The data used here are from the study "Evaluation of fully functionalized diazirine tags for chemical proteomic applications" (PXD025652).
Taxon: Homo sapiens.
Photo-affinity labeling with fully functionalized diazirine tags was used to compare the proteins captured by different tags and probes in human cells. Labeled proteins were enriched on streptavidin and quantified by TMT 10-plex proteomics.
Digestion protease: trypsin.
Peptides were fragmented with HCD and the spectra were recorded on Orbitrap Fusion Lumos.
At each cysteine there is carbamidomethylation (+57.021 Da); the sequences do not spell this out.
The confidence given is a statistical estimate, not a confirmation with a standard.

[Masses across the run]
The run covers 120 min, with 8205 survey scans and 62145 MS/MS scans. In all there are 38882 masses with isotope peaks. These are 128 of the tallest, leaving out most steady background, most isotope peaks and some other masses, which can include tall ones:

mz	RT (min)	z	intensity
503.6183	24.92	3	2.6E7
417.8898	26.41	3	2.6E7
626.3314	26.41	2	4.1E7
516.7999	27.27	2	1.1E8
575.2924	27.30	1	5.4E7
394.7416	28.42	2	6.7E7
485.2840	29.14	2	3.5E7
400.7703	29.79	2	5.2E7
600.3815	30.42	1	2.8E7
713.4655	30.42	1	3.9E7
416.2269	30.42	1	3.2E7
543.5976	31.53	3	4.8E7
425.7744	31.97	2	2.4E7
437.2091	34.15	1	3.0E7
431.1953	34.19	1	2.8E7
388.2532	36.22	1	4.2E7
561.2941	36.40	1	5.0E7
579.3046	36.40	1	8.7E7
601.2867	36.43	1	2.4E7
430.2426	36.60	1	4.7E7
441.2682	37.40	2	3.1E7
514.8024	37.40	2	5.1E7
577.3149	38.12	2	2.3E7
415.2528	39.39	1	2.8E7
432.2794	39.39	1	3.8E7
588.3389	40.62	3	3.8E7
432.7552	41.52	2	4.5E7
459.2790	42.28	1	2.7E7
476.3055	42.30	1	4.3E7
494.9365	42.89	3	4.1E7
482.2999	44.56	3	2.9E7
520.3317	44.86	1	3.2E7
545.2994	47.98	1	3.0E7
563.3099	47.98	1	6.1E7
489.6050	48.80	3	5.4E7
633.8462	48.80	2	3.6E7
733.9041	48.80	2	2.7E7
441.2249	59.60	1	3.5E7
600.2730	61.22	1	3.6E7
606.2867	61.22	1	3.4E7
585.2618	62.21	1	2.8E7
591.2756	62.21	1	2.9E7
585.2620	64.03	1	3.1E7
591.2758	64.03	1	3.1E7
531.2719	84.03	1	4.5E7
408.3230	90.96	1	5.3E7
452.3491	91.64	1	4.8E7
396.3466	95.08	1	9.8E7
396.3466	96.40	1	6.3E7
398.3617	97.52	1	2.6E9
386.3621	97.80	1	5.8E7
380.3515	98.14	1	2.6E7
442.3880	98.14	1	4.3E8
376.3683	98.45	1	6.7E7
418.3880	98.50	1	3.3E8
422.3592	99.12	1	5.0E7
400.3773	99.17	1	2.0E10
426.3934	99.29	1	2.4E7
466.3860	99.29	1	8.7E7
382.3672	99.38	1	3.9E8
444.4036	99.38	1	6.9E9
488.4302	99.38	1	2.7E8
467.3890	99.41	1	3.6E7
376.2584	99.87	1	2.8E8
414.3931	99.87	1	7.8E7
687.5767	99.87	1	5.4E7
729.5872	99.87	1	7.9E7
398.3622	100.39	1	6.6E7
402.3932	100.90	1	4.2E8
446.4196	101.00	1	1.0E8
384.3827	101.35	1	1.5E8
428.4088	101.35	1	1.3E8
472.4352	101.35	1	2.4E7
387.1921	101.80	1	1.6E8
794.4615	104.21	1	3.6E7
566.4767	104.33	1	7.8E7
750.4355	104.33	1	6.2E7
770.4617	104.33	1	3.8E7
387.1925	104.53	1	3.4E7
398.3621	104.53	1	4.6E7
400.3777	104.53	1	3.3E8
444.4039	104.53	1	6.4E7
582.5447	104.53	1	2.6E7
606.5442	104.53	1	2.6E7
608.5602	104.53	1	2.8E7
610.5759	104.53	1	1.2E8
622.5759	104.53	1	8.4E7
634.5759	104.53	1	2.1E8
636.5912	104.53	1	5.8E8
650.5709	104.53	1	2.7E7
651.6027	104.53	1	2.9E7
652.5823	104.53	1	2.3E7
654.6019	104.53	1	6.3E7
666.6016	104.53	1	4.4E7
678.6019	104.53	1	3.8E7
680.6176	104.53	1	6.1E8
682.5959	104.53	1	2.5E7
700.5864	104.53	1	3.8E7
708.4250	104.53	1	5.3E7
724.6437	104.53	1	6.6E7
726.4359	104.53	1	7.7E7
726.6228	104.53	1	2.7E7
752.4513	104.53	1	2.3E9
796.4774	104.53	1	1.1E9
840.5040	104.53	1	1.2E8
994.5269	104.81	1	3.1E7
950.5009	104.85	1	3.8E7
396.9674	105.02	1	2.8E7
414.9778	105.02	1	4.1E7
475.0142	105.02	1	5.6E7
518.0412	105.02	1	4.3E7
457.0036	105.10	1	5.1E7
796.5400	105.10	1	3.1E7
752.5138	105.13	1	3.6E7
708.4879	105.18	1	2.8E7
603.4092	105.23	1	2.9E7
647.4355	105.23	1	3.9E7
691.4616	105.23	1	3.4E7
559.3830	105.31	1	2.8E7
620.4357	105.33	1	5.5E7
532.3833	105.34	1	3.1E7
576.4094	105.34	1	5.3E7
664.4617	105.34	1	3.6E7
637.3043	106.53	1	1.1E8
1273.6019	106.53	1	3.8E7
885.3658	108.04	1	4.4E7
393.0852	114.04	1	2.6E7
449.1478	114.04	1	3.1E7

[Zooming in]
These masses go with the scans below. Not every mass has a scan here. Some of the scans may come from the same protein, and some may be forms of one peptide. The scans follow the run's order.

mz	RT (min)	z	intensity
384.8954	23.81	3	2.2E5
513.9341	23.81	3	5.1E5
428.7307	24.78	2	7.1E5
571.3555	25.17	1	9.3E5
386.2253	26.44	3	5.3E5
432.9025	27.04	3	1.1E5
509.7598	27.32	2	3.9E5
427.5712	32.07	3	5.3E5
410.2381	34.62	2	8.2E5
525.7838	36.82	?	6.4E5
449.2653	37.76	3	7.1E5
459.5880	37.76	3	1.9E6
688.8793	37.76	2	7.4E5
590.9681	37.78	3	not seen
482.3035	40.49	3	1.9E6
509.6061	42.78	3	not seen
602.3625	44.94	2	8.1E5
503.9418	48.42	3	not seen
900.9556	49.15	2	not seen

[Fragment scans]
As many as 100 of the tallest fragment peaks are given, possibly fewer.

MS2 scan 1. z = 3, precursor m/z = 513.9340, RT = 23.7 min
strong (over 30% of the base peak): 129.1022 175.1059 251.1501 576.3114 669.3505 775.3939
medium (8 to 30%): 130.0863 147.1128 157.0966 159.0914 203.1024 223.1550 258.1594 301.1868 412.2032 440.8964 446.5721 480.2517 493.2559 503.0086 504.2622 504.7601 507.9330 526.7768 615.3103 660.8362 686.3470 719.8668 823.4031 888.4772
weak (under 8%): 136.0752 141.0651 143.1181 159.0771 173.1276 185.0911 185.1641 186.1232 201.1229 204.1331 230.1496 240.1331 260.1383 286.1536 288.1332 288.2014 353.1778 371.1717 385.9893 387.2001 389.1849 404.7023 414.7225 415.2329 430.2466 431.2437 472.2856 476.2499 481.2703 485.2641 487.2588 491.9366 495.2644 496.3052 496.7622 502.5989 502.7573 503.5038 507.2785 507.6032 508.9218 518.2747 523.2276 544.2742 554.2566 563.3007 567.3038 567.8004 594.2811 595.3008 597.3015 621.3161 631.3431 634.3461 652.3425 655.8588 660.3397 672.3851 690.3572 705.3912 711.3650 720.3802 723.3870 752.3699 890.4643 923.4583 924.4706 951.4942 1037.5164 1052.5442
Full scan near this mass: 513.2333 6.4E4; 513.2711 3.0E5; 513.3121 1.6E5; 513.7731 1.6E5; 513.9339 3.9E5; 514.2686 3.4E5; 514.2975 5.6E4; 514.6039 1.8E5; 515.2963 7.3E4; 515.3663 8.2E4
Fragment assignments:
147.1128: y1
204.1331: y2
301.1868: y3
415.2329: y4
544.2742: y5
615.3103: y6
686.3470: y7
823.4031: y8
412.2032: y8++
951.4942: y9
476.2499: y9++
1052.5442: y10
526.7768: y10++
576.3114: y11++
669.3505: y12++
446.5721: y12+++
719.8668: y13++
480.2517: y13+++
203.1024: b2
389.1849: b3
129.1022: y1-H2O
130.0863: y1-NH3
186.1232: y2-H2O
597.3015: y6-H2O
567.3038: y11-H2O++
567.8004: y11-NH3++
660.3397: y12-H2O++
660.8362: y12-NH3++
711.3650: y13-NH3++
185.0911: b2-H2O
371.1717: b3-H2O
175.1059: a2
507.9330: prec-H2O+++
173.1276: internal VT-CO
201.1229: internal VT
230.1496: internal TK
258.1594: internal WV-CO
260.1383: internal TW-CO
286.1536: internal WV
288.1332: internal TW
387.2001: internal TWV
159.0914: immonium W
Potential peptides:
1) TTWVTKHAAENPGK - confident, 99%
Protein: Heterogeneous nuclear ribonucleoprotein U (HNRNPU, Q00839)
Looks chimeric with: HLSSEPLSR (2+), giving b2 251.1501, y4 472.2856, b5 554.2566, y7 775.3939, y8 888.4772

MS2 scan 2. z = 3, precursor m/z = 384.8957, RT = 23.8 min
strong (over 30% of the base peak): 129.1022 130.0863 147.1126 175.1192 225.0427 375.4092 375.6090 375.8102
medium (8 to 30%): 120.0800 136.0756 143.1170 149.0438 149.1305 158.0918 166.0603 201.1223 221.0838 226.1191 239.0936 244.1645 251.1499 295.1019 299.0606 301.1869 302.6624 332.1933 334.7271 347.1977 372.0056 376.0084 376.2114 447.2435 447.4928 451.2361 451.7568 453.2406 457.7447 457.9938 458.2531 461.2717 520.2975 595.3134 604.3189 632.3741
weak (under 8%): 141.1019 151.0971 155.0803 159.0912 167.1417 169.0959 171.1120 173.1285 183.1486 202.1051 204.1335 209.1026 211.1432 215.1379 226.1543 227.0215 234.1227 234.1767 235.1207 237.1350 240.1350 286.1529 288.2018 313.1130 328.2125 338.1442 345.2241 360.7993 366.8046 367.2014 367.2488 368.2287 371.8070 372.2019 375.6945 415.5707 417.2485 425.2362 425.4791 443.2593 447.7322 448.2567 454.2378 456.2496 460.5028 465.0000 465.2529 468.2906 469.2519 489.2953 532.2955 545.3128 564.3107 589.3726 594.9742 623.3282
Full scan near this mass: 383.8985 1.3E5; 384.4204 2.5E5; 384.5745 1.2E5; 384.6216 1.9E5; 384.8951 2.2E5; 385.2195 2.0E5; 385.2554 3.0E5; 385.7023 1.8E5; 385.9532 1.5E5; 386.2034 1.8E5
Fragment assignments:
147.1126: y1
461.2717: y4
589.3726: y5
520.2975: y9++
251.1499: b2
451.2361: b4
226.1191: b4++
564.3107: b5
447.2435: b8++
129.1022: y1-H2O
130.0863: y1-NH3
443.2593: y4-H2O
Potential peptides:
1) IHAEIKNSLK - probable, 90%
Protein: PC4 and SFRS1-interacting protein (PSIP1, O75475)

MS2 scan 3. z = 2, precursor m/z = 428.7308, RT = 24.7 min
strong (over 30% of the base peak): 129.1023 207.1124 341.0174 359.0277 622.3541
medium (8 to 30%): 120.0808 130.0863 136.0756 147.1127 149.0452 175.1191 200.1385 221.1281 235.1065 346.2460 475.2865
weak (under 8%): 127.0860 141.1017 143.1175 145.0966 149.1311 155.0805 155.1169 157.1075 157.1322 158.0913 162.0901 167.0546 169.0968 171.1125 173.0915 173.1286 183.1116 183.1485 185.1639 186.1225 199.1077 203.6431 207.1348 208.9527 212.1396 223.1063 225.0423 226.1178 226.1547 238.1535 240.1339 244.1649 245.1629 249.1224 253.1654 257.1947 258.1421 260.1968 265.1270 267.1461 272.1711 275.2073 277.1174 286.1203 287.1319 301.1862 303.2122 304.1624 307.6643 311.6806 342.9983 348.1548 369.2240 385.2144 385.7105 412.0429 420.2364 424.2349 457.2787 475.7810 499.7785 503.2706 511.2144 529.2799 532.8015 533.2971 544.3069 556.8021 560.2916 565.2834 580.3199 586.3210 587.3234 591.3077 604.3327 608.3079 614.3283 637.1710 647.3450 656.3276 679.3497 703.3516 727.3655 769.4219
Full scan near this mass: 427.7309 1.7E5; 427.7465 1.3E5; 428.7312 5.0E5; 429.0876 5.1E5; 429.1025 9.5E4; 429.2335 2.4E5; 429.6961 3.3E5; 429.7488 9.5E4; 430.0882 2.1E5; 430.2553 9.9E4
Fragment assignments:
147.1127: y1
275.2073: y2
346.2460: y3
475.2865: y4
622.3541: y5
311.6806: y5++
769.4219: y6
385.2144: y6++
235.1065: b2
511.2144: b4
129.1023: y1-H2O
130.0863: y1-NH3
257.1947: y2-H2O
457.2787: y4-H2O
207.1124: a2
348.1548: internal FEA
120.0808: immonium F
Potential peptides:
1) SFFEAKK - confident, 99%
Protein: Transmembrane emp24 domain-containing protein 9 (TMED9, Q9BVK6) (or a close relative)

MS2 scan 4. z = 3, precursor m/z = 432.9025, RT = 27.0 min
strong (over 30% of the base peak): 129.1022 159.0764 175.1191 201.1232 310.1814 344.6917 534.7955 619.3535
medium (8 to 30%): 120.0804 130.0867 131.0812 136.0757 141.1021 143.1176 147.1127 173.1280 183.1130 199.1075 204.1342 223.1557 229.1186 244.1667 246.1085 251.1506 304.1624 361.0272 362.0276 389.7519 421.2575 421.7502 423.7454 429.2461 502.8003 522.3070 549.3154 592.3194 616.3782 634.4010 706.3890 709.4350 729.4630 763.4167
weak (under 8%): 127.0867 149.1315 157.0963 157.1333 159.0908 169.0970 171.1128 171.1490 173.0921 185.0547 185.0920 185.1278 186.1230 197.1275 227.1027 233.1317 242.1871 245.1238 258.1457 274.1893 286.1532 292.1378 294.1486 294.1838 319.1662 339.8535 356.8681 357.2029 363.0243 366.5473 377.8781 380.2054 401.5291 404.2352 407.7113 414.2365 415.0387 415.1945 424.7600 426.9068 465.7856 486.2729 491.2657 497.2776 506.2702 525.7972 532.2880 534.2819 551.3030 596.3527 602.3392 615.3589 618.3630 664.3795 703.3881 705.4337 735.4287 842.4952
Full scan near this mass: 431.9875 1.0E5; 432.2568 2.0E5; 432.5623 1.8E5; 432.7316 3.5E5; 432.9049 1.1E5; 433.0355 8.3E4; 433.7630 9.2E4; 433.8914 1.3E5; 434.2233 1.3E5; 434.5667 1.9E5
Fragment assignments:
147.1127: y1
294.1486: y2
634.4010: y5
705.4337: y6
842.4952: y7
421.7502: y7++
486.2729: y8++
534.7955: y9++
356.8681: y9+++
229.1186: b2
129.1022: y1-H2O
130.0867: y1-NH3
404.2352: y3-H2O
389.7519: y7-CH4SO++
502.8003: y9-CH4SO++
525.7972: y9-H2O++
201.1232: a2
426.9068: prec-H2O+++
421.2575: internal HAVL
357.2029: y9+++ 13C
Potential peptides:
1) DLPEHAVLKM[Oxidation]K - confident, 99%
Protein: Heterogeneous nuclear ribonucleoprotein U (HNRNPU, Q00839)

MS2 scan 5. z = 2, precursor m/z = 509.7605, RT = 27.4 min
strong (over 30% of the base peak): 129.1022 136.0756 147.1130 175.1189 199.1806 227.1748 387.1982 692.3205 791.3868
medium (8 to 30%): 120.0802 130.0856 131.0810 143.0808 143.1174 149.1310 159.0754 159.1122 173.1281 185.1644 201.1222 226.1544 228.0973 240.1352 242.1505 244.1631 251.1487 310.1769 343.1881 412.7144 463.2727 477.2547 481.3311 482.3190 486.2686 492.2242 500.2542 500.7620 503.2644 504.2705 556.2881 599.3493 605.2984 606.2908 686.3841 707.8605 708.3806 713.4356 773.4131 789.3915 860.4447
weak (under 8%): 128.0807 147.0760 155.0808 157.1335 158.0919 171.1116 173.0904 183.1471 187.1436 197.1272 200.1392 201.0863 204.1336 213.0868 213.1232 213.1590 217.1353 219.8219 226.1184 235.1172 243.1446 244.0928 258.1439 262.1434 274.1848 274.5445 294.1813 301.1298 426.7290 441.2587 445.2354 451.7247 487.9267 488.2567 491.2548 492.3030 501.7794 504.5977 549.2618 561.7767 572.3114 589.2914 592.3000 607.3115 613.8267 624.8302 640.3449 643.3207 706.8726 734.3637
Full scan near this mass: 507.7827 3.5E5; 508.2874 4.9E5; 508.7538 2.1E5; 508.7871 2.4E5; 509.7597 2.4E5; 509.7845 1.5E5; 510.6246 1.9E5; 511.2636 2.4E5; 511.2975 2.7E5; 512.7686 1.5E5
Fragment assignments:
175.1189: y1
387.1982: y3
486.2686: y4
599.3493: y5
686.3841: y6
773.4131: y7
860.4447: y8
159.0754: b2
158.0919: y1-NH3
228.0973: b3-H2O
131.0810: a2
Potential peptides:
1) ASSSSLVPDR - confident, 99%
Protein: Solute carrier family 35 member B1 (SLC35B1, P78383)

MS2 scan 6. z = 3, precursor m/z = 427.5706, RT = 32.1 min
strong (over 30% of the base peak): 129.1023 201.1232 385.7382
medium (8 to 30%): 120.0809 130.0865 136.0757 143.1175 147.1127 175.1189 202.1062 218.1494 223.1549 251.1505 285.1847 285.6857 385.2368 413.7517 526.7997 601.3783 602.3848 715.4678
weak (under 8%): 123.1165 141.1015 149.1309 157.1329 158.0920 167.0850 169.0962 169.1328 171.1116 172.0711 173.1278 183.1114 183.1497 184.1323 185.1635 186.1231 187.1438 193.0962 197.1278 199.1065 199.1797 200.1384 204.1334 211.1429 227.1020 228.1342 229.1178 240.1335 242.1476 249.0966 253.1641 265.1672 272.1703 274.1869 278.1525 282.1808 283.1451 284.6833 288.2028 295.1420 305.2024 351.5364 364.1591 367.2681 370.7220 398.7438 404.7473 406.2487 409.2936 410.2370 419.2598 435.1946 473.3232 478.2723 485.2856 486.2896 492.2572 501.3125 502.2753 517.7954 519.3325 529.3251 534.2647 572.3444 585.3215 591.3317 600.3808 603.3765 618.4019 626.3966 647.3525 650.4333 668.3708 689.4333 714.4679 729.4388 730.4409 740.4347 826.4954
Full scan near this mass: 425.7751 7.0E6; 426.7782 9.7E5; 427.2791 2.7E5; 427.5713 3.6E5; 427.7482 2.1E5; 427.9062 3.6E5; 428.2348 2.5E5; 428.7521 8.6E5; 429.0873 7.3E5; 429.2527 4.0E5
Relative to scan 4, this peptide measures about 16.00 Da lighter. Shared peaks include that scan's b2 and y1. Shifted by that mass, divided by the ion's charge: that scan's y2 to 278.1525, y5 to 618.4019, y6 to 689.4333, y7 to 826.4954, y7++ to 413.7517.
Fragment assignments:
147.1127: y1
278.1525: y2
406.2487: y3
519.3325: y4
618.4019: y5
689.4333: y6
826.4954: y7
413.7517: y7++
478.2723: y8++
526.7997: y9++
351.5364: y9+++
229.1178: b2
129.1023: y1-H2O
130.0865: y1-NH3
601.3783: y5-NH3
517.7954: y9-H2O++
201.1232: a2
364.1591: internal PEH
435.1946: internal PEHA
534.2647: internal PEHAV
647.3525: internal PEHAVL
Potential peptides:
1) DLPEHAVLKMK - confident, 99%
Protein: Heterogeneous nuclear ribonucleoprotein U (HNRNPU, Q00839)

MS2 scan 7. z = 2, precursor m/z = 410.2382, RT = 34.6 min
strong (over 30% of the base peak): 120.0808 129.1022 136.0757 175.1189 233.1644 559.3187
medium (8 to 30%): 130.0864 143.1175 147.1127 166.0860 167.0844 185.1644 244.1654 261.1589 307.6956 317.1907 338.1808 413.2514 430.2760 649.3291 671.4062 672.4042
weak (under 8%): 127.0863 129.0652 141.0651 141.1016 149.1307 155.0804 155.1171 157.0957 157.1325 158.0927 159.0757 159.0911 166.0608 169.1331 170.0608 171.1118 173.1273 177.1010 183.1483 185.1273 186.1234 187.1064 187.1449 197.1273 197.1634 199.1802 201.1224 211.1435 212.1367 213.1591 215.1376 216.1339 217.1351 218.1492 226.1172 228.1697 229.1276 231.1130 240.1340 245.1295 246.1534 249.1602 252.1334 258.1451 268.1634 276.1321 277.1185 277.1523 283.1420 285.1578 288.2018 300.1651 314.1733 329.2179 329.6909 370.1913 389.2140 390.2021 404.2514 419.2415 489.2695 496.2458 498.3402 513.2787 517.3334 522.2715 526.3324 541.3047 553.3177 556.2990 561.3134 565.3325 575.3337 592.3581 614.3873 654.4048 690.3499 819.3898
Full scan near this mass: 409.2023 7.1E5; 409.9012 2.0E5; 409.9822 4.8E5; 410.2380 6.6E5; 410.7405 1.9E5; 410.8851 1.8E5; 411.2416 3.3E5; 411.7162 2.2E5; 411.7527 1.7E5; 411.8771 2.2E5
Fragment assignments:
175.1189: y1
246.1534: y2
317.1907: y3
430.2760: y4
559.3187: y5
672.4042: y6
261.1589: b2
390.2021: b3
158.0927: y1-NH3
229.1276: y2-NH3
300.1651: y3-NH3
413.2514: y4-NH3
541.3047: y5-H2O
233.1644: a2
157.1325: internal IA-CO
185.1273: internal IA
120.0808: immonium F
Potential peptides:
1) FIEIAAR - probable, 95%
Protein: Heterogeneous nuclear ribonucleoprotein U (HNRNPU, Q00839)

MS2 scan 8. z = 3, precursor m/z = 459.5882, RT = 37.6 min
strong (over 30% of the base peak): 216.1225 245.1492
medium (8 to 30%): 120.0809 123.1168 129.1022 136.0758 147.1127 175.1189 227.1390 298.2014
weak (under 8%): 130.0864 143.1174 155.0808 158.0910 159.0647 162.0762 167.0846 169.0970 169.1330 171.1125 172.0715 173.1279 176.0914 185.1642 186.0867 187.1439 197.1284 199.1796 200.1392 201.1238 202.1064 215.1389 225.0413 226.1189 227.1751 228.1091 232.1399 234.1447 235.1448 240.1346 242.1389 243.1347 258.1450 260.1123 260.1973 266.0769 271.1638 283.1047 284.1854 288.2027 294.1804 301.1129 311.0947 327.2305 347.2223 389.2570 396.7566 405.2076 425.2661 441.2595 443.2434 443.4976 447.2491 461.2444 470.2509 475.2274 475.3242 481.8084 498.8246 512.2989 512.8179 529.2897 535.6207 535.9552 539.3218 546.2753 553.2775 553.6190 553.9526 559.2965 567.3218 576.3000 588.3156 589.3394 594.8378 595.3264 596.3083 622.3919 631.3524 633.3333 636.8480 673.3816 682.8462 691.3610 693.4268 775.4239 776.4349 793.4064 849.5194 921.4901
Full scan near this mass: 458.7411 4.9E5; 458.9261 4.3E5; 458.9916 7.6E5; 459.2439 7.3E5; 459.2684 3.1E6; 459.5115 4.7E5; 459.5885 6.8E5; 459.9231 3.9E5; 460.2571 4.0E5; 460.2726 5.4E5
Fragment assignments:
147.1127: y1
234.1447: y2
475.3242: y4
622.3919: y5
693.4268: y6
396.7566: y7++
849.5194: y8
425.2661: y8++
481.8084: y9++
539.3218: y10++
172.0715: b2
129.1022: y1-H2O
130.0864: y1-NH3
594.8378: y11-NH3++
283.1047: b3-NH3
120.0809: immonium F
Potential peptides:
1) NGQDLGVAFKISK - probable, 90%
Protein: Heterogeneous nuclear ribonucleoprotein U (HNRNPU, Q00839)

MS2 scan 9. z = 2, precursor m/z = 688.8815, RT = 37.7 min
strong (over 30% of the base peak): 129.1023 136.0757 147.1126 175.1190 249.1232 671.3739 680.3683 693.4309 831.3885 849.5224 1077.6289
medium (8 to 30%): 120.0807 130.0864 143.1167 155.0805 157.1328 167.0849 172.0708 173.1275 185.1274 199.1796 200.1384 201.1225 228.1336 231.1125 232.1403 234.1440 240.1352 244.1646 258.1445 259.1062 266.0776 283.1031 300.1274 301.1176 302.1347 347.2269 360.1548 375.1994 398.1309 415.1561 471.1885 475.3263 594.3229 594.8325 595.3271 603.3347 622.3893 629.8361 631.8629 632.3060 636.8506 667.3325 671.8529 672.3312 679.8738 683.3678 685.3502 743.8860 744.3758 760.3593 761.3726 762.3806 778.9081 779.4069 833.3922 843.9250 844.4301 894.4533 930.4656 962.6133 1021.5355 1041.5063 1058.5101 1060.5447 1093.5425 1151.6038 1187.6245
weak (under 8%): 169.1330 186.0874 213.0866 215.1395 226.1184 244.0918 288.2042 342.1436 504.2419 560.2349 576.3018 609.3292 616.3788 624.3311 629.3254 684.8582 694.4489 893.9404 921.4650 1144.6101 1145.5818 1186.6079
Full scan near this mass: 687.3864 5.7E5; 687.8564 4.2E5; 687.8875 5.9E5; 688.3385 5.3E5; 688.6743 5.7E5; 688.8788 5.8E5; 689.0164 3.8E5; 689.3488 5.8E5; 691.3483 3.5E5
The same neutral mass as scan 8, in a different charge state and at about the same time. Shared peaks include that scan's b2, y1, y2, y4, y5, y6 and y8.
Fragment assignments:
147.1126: y1
234.1440: y2
347.2269: y3
475.3263: y4
622.3893: y5
693.4309: y6
849.5224: y8
962.6133: y9
1077.6289: y10
631.8629: y12++
172.0708: b2
300.1274: b3
415.1561: b4
129.1023: y1-H2O
130.0864: y1-NH3
594.8325: y11-NH3++
283.1031: b3-NH3
398.1309: b4-NH3
679.8738: prec-H2O++
680.3683: prec-NH3++
228.1336: internal GVA
120.0807: immonium F
Potential peptides:
1) NGQDLGVAFKISK - confident, 99%
Protein: Heterogeneous nuclear ribonucleoprotein U (HNRNPU, Q00839)
Looks chimeric with: EFTEAVEAKQVAQQEAER (3+), giving y1 175.1190, y3 375.1994, y4 504.2419, y6 760.3593, y7 831.3885, y8 930.4656, y10 1186.6079

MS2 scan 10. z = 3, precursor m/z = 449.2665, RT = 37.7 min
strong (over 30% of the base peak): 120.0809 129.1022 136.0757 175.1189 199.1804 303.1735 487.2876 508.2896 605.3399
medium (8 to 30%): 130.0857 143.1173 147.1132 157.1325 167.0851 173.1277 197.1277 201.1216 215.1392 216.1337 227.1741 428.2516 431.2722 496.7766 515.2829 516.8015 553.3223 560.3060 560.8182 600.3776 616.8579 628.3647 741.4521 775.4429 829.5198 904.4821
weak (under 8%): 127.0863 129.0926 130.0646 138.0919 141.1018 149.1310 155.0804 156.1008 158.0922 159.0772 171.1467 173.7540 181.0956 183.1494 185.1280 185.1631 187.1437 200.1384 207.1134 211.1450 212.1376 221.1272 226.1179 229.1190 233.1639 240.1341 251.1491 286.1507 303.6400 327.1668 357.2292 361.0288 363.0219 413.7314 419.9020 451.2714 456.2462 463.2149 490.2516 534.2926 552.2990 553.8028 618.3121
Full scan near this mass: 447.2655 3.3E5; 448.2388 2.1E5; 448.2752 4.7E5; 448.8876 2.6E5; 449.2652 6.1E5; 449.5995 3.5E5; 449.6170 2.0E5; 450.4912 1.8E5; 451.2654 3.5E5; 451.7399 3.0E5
Fragment assignments:
175.1189: y1
451.2714: y3
508.2896: y4
605.3399: y5
303.1735: y5++
775.4429: y7
904.4821: y8
516.8015: y9++
560.3060: y10++
616.8579: y11++
227.1741: b2
628.3647: b6
741.4521: b7
158.0922: y1-NH3
199.1804: a2
127.0863: internal PG-CO
155.0804: internal PG
173.1277: internal IS-CO
183.1494: internal IP-CO
201.1216: internal IS
211.1450: internal IP
216.1337: internal SK
428.2516: internal KEGI
136.0757: immonium Y
Potential peptides:
1) IISKEGIPGLYR - confident, 99%
Protein: Mitochondrial adenyl nucleotide antiporter SLC25A24 (SLC25A24, Q6NUK1)

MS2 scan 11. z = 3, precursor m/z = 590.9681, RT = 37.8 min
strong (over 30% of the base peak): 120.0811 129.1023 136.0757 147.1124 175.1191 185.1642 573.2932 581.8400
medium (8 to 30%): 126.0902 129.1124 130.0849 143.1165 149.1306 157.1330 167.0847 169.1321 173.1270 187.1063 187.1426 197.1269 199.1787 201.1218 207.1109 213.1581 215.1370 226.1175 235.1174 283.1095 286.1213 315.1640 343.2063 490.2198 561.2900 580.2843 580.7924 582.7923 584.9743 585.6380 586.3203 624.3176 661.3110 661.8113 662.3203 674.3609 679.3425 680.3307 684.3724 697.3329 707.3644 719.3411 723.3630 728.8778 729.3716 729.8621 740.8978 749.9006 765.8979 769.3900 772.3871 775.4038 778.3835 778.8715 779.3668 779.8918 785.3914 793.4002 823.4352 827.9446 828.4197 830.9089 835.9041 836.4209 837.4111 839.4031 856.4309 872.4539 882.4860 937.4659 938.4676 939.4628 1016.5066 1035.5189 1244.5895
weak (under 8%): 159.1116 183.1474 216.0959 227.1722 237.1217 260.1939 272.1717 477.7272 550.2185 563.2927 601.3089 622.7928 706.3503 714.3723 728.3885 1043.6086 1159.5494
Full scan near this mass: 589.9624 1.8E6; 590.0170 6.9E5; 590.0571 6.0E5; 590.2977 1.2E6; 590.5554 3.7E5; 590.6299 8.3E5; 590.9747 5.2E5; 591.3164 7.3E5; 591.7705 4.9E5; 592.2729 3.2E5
Fragment assignments:
147.1124: y1
769.3900: y6
856.4309: y7
1244.5895: y10
622.7928: y10++
679.3425: y11++
728.8778: y12++
836.4209: y14++
187.1063: b2
315.1640: b3
674.3609: b12++
129.1023: y1-H2O
130.0849: y1-NH3
839.4031: y7-NH3
159.1116: a2
584.9743: prec-H2O+++
136.0757: immonium Y
Potential peptides:
1) VSQVIMEKSTMLYNK - probable, 90%
Protein: PC4 and SFRS1-interacting protein (PSIP1, O75475)

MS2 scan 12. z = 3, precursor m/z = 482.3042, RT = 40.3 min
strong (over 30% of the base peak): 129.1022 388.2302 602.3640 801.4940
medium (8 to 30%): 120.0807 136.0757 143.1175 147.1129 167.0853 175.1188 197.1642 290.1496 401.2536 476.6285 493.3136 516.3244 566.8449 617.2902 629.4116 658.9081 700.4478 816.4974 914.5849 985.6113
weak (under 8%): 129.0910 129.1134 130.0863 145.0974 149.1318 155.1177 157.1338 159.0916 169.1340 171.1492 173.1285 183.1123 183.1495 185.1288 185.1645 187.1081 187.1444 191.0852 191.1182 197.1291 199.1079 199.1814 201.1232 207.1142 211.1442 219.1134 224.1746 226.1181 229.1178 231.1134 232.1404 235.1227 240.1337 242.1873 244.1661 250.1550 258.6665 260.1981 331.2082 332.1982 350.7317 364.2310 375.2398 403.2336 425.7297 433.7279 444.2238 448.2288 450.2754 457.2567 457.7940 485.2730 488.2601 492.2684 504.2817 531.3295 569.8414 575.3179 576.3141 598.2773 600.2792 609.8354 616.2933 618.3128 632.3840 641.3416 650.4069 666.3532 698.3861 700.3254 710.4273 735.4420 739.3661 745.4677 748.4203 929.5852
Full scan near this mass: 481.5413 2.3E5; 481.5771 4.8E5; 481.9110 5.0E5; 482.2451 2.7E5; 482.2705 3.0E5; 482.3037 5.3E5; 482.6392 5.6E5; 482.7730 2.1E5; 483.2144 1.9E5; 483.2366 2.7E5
Fragment assignments:
175.1188: y1
232.1404: y2
331.2082: y3
388.2302: y4
516.3244: y5
258.6665: y5++
629.4116: y6
700.4478: y7
350.7317: y7++
801.4940: y8
401.2536: y8++
914.5849: y9
457.7940: y9++
985.6113: y10
493.3136: y10++
566.8449: y11++
602.3640: y12++
658.9081: y13++
242.1873: b2
531.3295: b5
745.4677: b7
816.4974: b8
929.5852: b9
250.1550: y5-NH3++
224.1746: b2-H2O
364.2310: b7-H2O++
476.6285: prec-NH3+++
157.1338: internal IA-CO
185.1288: internal IA
191.1182: internal AF-CO
219.1134: internal AF
290.1496: internal AFA
332.1982: internal IAF
403.2336: internal IAFA
120.0807: immonium F
129.1134: immonium R
Potential peptides:
1) KIAFAITAIKGVGR - confident, 99%
Protein: Small ribosomal subunit protein uS13 (RPS18, P62269)

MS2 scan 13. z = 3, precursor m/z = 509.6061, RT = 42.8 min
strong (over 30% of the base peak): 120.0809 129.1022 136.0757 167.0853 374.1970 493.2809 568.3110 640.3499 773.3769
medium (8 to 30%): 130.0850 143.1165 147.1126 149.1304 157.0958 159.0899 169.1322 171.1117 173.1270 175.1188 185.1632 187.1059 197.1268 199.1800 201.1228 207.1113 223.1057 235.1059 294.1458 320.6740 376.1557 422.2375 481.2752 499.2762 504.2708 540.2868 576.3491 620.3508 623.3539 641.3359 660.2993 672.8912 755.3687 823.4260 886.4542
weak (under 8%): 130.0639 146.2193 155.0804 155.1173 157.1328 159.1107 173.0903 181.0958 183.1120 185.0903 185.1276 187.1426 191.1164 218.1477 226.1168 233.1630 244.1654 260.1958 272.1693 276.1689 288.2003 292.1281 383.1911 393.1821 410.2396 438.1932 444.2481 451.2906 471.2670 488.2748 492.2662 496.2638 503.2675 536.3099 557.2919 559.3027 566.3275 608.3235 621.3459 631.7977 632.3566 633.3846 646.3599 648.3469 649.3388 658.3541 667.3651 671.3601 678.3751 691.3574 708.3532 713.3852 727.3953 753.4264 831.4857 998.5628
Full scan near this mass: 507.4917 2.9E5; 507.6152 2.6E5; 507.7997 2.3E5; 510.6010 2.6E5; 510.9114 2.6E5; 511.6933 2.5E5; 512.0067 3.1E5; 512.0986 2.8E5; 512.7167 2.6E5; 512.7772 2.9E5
Fragment assignments:
147.1126: y1
294.1458: y2
422.2375: y3
493.2809: y4
640.3499: y5
320.6740: y5++
753.4264: y6
568.3110: y10++
632.3566: y11++
660.2993: b6
773.3769: b7
886.4542: b8
129.1022: y1-H2O
130.0850: y1-NH3
576.3491: y5-CH4SO
536.3099: y10-CH4SO++
559.3027: y10-H2O++
623.3539: y11-H2O++
755.3687: b7-H2O
608.3235: b11-NH3++
235.1059: a2
503.2675: prec-H2O+++
383.1911: internal PGDL
120.0809: immonium F
Potential peptides:
1) DFKPGDLIFAKM[Oxidation]K selected as M+1 - confident, 99%
Protein: PC4 and SFRS1-interacting protein (PSIP1, O75475)

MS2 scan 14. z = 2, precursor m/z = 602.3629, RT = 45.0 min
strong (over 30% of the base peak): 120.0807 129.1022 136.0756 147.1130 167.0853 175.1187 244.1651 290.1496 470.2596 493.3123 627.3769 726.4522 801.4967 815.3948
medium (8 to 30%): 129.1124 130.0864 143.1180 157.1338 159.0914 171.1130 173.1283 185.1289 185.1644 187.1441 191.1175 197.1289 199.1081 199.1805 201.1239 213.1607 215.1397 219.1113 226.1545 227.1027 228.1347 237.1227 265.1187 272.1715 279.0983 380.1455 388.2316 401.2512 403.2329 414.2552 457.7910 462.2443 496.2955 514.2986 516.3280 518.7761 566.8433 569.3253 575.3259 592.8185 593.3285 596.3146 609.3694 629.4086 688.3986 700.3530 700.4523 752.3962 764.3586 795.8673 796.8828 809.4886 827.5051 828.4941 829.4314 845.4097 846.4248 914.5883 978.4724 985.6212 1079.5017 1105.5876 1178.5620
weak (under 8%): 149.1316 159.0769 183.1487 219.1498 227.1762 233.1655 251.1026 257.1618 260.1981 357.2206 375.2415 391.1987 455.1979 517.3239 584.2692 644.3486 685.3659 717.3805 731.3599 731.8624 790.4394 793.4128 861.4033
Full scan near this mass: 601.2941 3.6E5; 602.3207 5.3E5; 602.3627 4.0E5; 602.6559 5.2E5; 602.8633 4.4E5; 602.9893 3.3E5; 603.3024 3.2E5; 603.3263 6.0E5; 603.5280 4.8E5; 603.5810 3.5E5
Against scan 12, this peptide measures about 241.18 Da lighter. Recurring here: that scan's y7, y8, y8++, y9, y9++, y10, y10++ and y11++. Moved by the same mass: that scan's b5 to 290.1496 (b3 here), b8 to 575.3259 (b6 here), b9 to 688.3986 (b7 here).
Fragment assignments:
175.1187: y1
388.2316: y4
516.3280: y5
629.4086: y6
700.4523: y7
801.4967: y8
401.2512: y8++
914.5883: y9
457.7910: y9++
985.6212: y10
493.3123: y10++
566.8433: y11++
219.1113: b2
290.1496: b3
403.2329: b4
575.3259: b6
688.3986: b7
191.1175: a2
375.2415: a4
120.0807: immonium F
129.1124: immonium R
Potential peptides:
1) AFAITAIKGVGR - confident, 99%
Protein: Small ribosomal subunit protein uS13 (RPS18, P62269)

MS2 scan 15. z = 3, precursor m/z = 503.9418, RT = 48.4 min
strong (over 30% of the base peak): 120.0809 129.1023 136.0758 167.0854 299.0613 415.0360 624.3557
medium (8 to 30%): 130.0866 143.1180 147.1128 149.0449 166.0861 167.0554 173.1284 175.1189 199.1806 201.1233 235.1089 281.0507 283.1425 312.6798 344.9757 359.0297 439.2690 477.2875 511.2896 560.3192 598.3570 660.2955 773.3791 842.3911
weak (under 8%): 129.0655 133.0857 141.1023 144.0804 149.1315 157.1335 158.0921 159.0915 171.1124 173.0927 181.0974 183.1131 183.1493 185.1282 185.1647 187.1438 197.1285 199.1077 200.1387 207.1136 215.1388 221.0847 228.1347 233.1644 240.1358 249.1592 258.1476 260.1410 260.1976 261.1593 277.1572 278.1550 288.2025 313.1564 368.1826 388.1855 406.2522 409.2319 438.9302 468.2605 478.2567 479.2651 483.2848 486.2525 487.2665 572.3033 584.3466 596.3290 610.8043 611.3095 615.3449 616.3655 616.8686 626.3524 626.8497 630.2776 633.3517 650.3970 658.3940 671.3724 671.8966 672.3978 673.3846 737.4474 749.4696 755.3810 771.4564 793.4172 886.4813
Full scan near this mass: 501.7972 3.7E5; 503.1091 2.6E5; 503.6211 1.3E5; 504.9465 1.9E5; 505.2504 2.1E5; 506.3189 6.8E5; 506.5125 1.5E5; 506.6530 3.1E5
Fragment assignments:
147.1128: y1
278.1550: y2
406.2522: y3
477.2875: y4
624.3557: y5
312.6798: y5++
737.4474: y6
483.2848: y8++
560.3192: y10++
660.2955: b6
773.3791: b7
886.4813: b8
129.1023: y1-H2O
130.0866: y1-NH3
755.3810: b7-H2O
235.1089: a2
120.0809: immonium F
Potential peptides:
1) DFKPGDLIFAKMK - confident, 99%
Protein: PC4 and SFRS1-interacting protein (PSIP1, O75475)

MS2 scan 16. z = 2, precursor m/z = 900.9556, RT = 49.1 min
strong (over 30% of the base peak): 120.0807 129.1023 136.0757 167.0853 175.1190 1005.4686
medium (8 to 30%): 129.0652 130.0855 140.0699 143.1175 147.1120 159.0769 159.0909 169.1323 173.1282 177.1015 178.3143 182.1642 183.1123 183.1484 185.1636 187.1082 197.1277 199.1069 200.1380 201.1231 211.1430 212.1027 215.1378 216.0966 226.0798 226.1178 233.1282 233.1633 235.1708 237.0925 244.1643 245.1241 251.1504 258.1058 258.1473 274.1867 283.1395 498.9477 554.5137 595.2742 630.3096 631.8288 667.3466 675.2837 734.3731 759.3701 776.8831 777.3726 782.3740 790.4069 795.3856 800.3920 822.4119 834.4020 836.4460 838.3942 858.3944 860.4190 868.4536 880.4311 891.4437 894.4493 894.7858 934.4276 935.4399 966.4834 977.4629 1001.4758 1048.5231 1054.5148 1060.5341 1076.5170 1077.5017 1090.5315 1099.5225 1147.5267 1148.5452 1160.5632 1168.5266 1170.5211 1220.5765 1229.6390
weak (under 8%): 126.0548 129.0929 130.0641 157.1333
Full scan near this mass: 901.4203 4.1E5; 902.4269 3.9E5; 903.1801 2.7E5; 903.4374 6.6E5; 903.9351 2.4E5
Fragment assignments: no assignments
Potential peptides: none found

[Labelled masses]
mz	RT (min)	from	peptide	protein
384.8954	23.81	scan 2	IHAEIKNSLK	PSIP1
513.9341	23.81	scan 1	TTWVTKHAAENPGK	HNRNPU
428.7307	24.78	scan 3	SFFEAKK	TMED9 (or a close relative)
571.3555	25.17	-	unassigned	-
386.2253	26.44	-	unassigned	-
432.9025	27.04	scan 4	DLPEHAVLKM[Oxidation]K	HNRNPU
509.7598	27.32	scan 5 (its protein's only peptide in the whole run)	ASSSSLVPDR	SLC35B1 (rests on one peptide)
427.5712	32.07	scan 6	DLPEHAVLKMK	HNRNPU
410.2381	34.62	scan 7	FIEIAAR	HNRNPU
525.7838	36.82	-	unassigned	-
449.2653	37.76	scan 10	IISKEGIPGLYR	SLC25A24
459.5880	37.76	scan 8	NGQDLGVAFKISK	HNRNPU
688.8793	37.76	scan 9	NGQDLGVAFKISK	HNRNPU
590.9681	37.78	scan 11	VSQVIMEKSTMLYNK	PSIP1
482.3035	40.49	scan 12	KIAFAITAIKGVGR	RPS18
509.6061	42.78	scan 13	DFKPGDLIFAKM[Oxidation]K selected as M+1	PSIP1
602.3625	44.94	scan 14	AFAITAIKGVGR	RPS18
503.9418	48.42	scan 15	DFKPGDLIFAKMK	PSIP1
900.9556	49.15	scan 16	unassigned	-

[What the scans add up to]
- Scans 1, 4, 6, 7, 8 and 9: 4 peptides of Heterogeneous nuclear ribonucleoprotein U (HNRNPU, Q00839). These scans cover residues 424-436, 511-524, 566-572 and 627-637 of its 825 residues.
- Scans 2, 11, 13 and 15: 3 peptides of PC4 and SFRS1-interacting protein (PSIP1, O75475). These scans cover residues 4-16, 355-364 and 408-422 of its 530 residues.
- Scans 12 and 14: 2 peptides of Small ribosomal subunit protein uS13 (RPS18, P62269). These scans cover residues 25-38 of its 152 residues.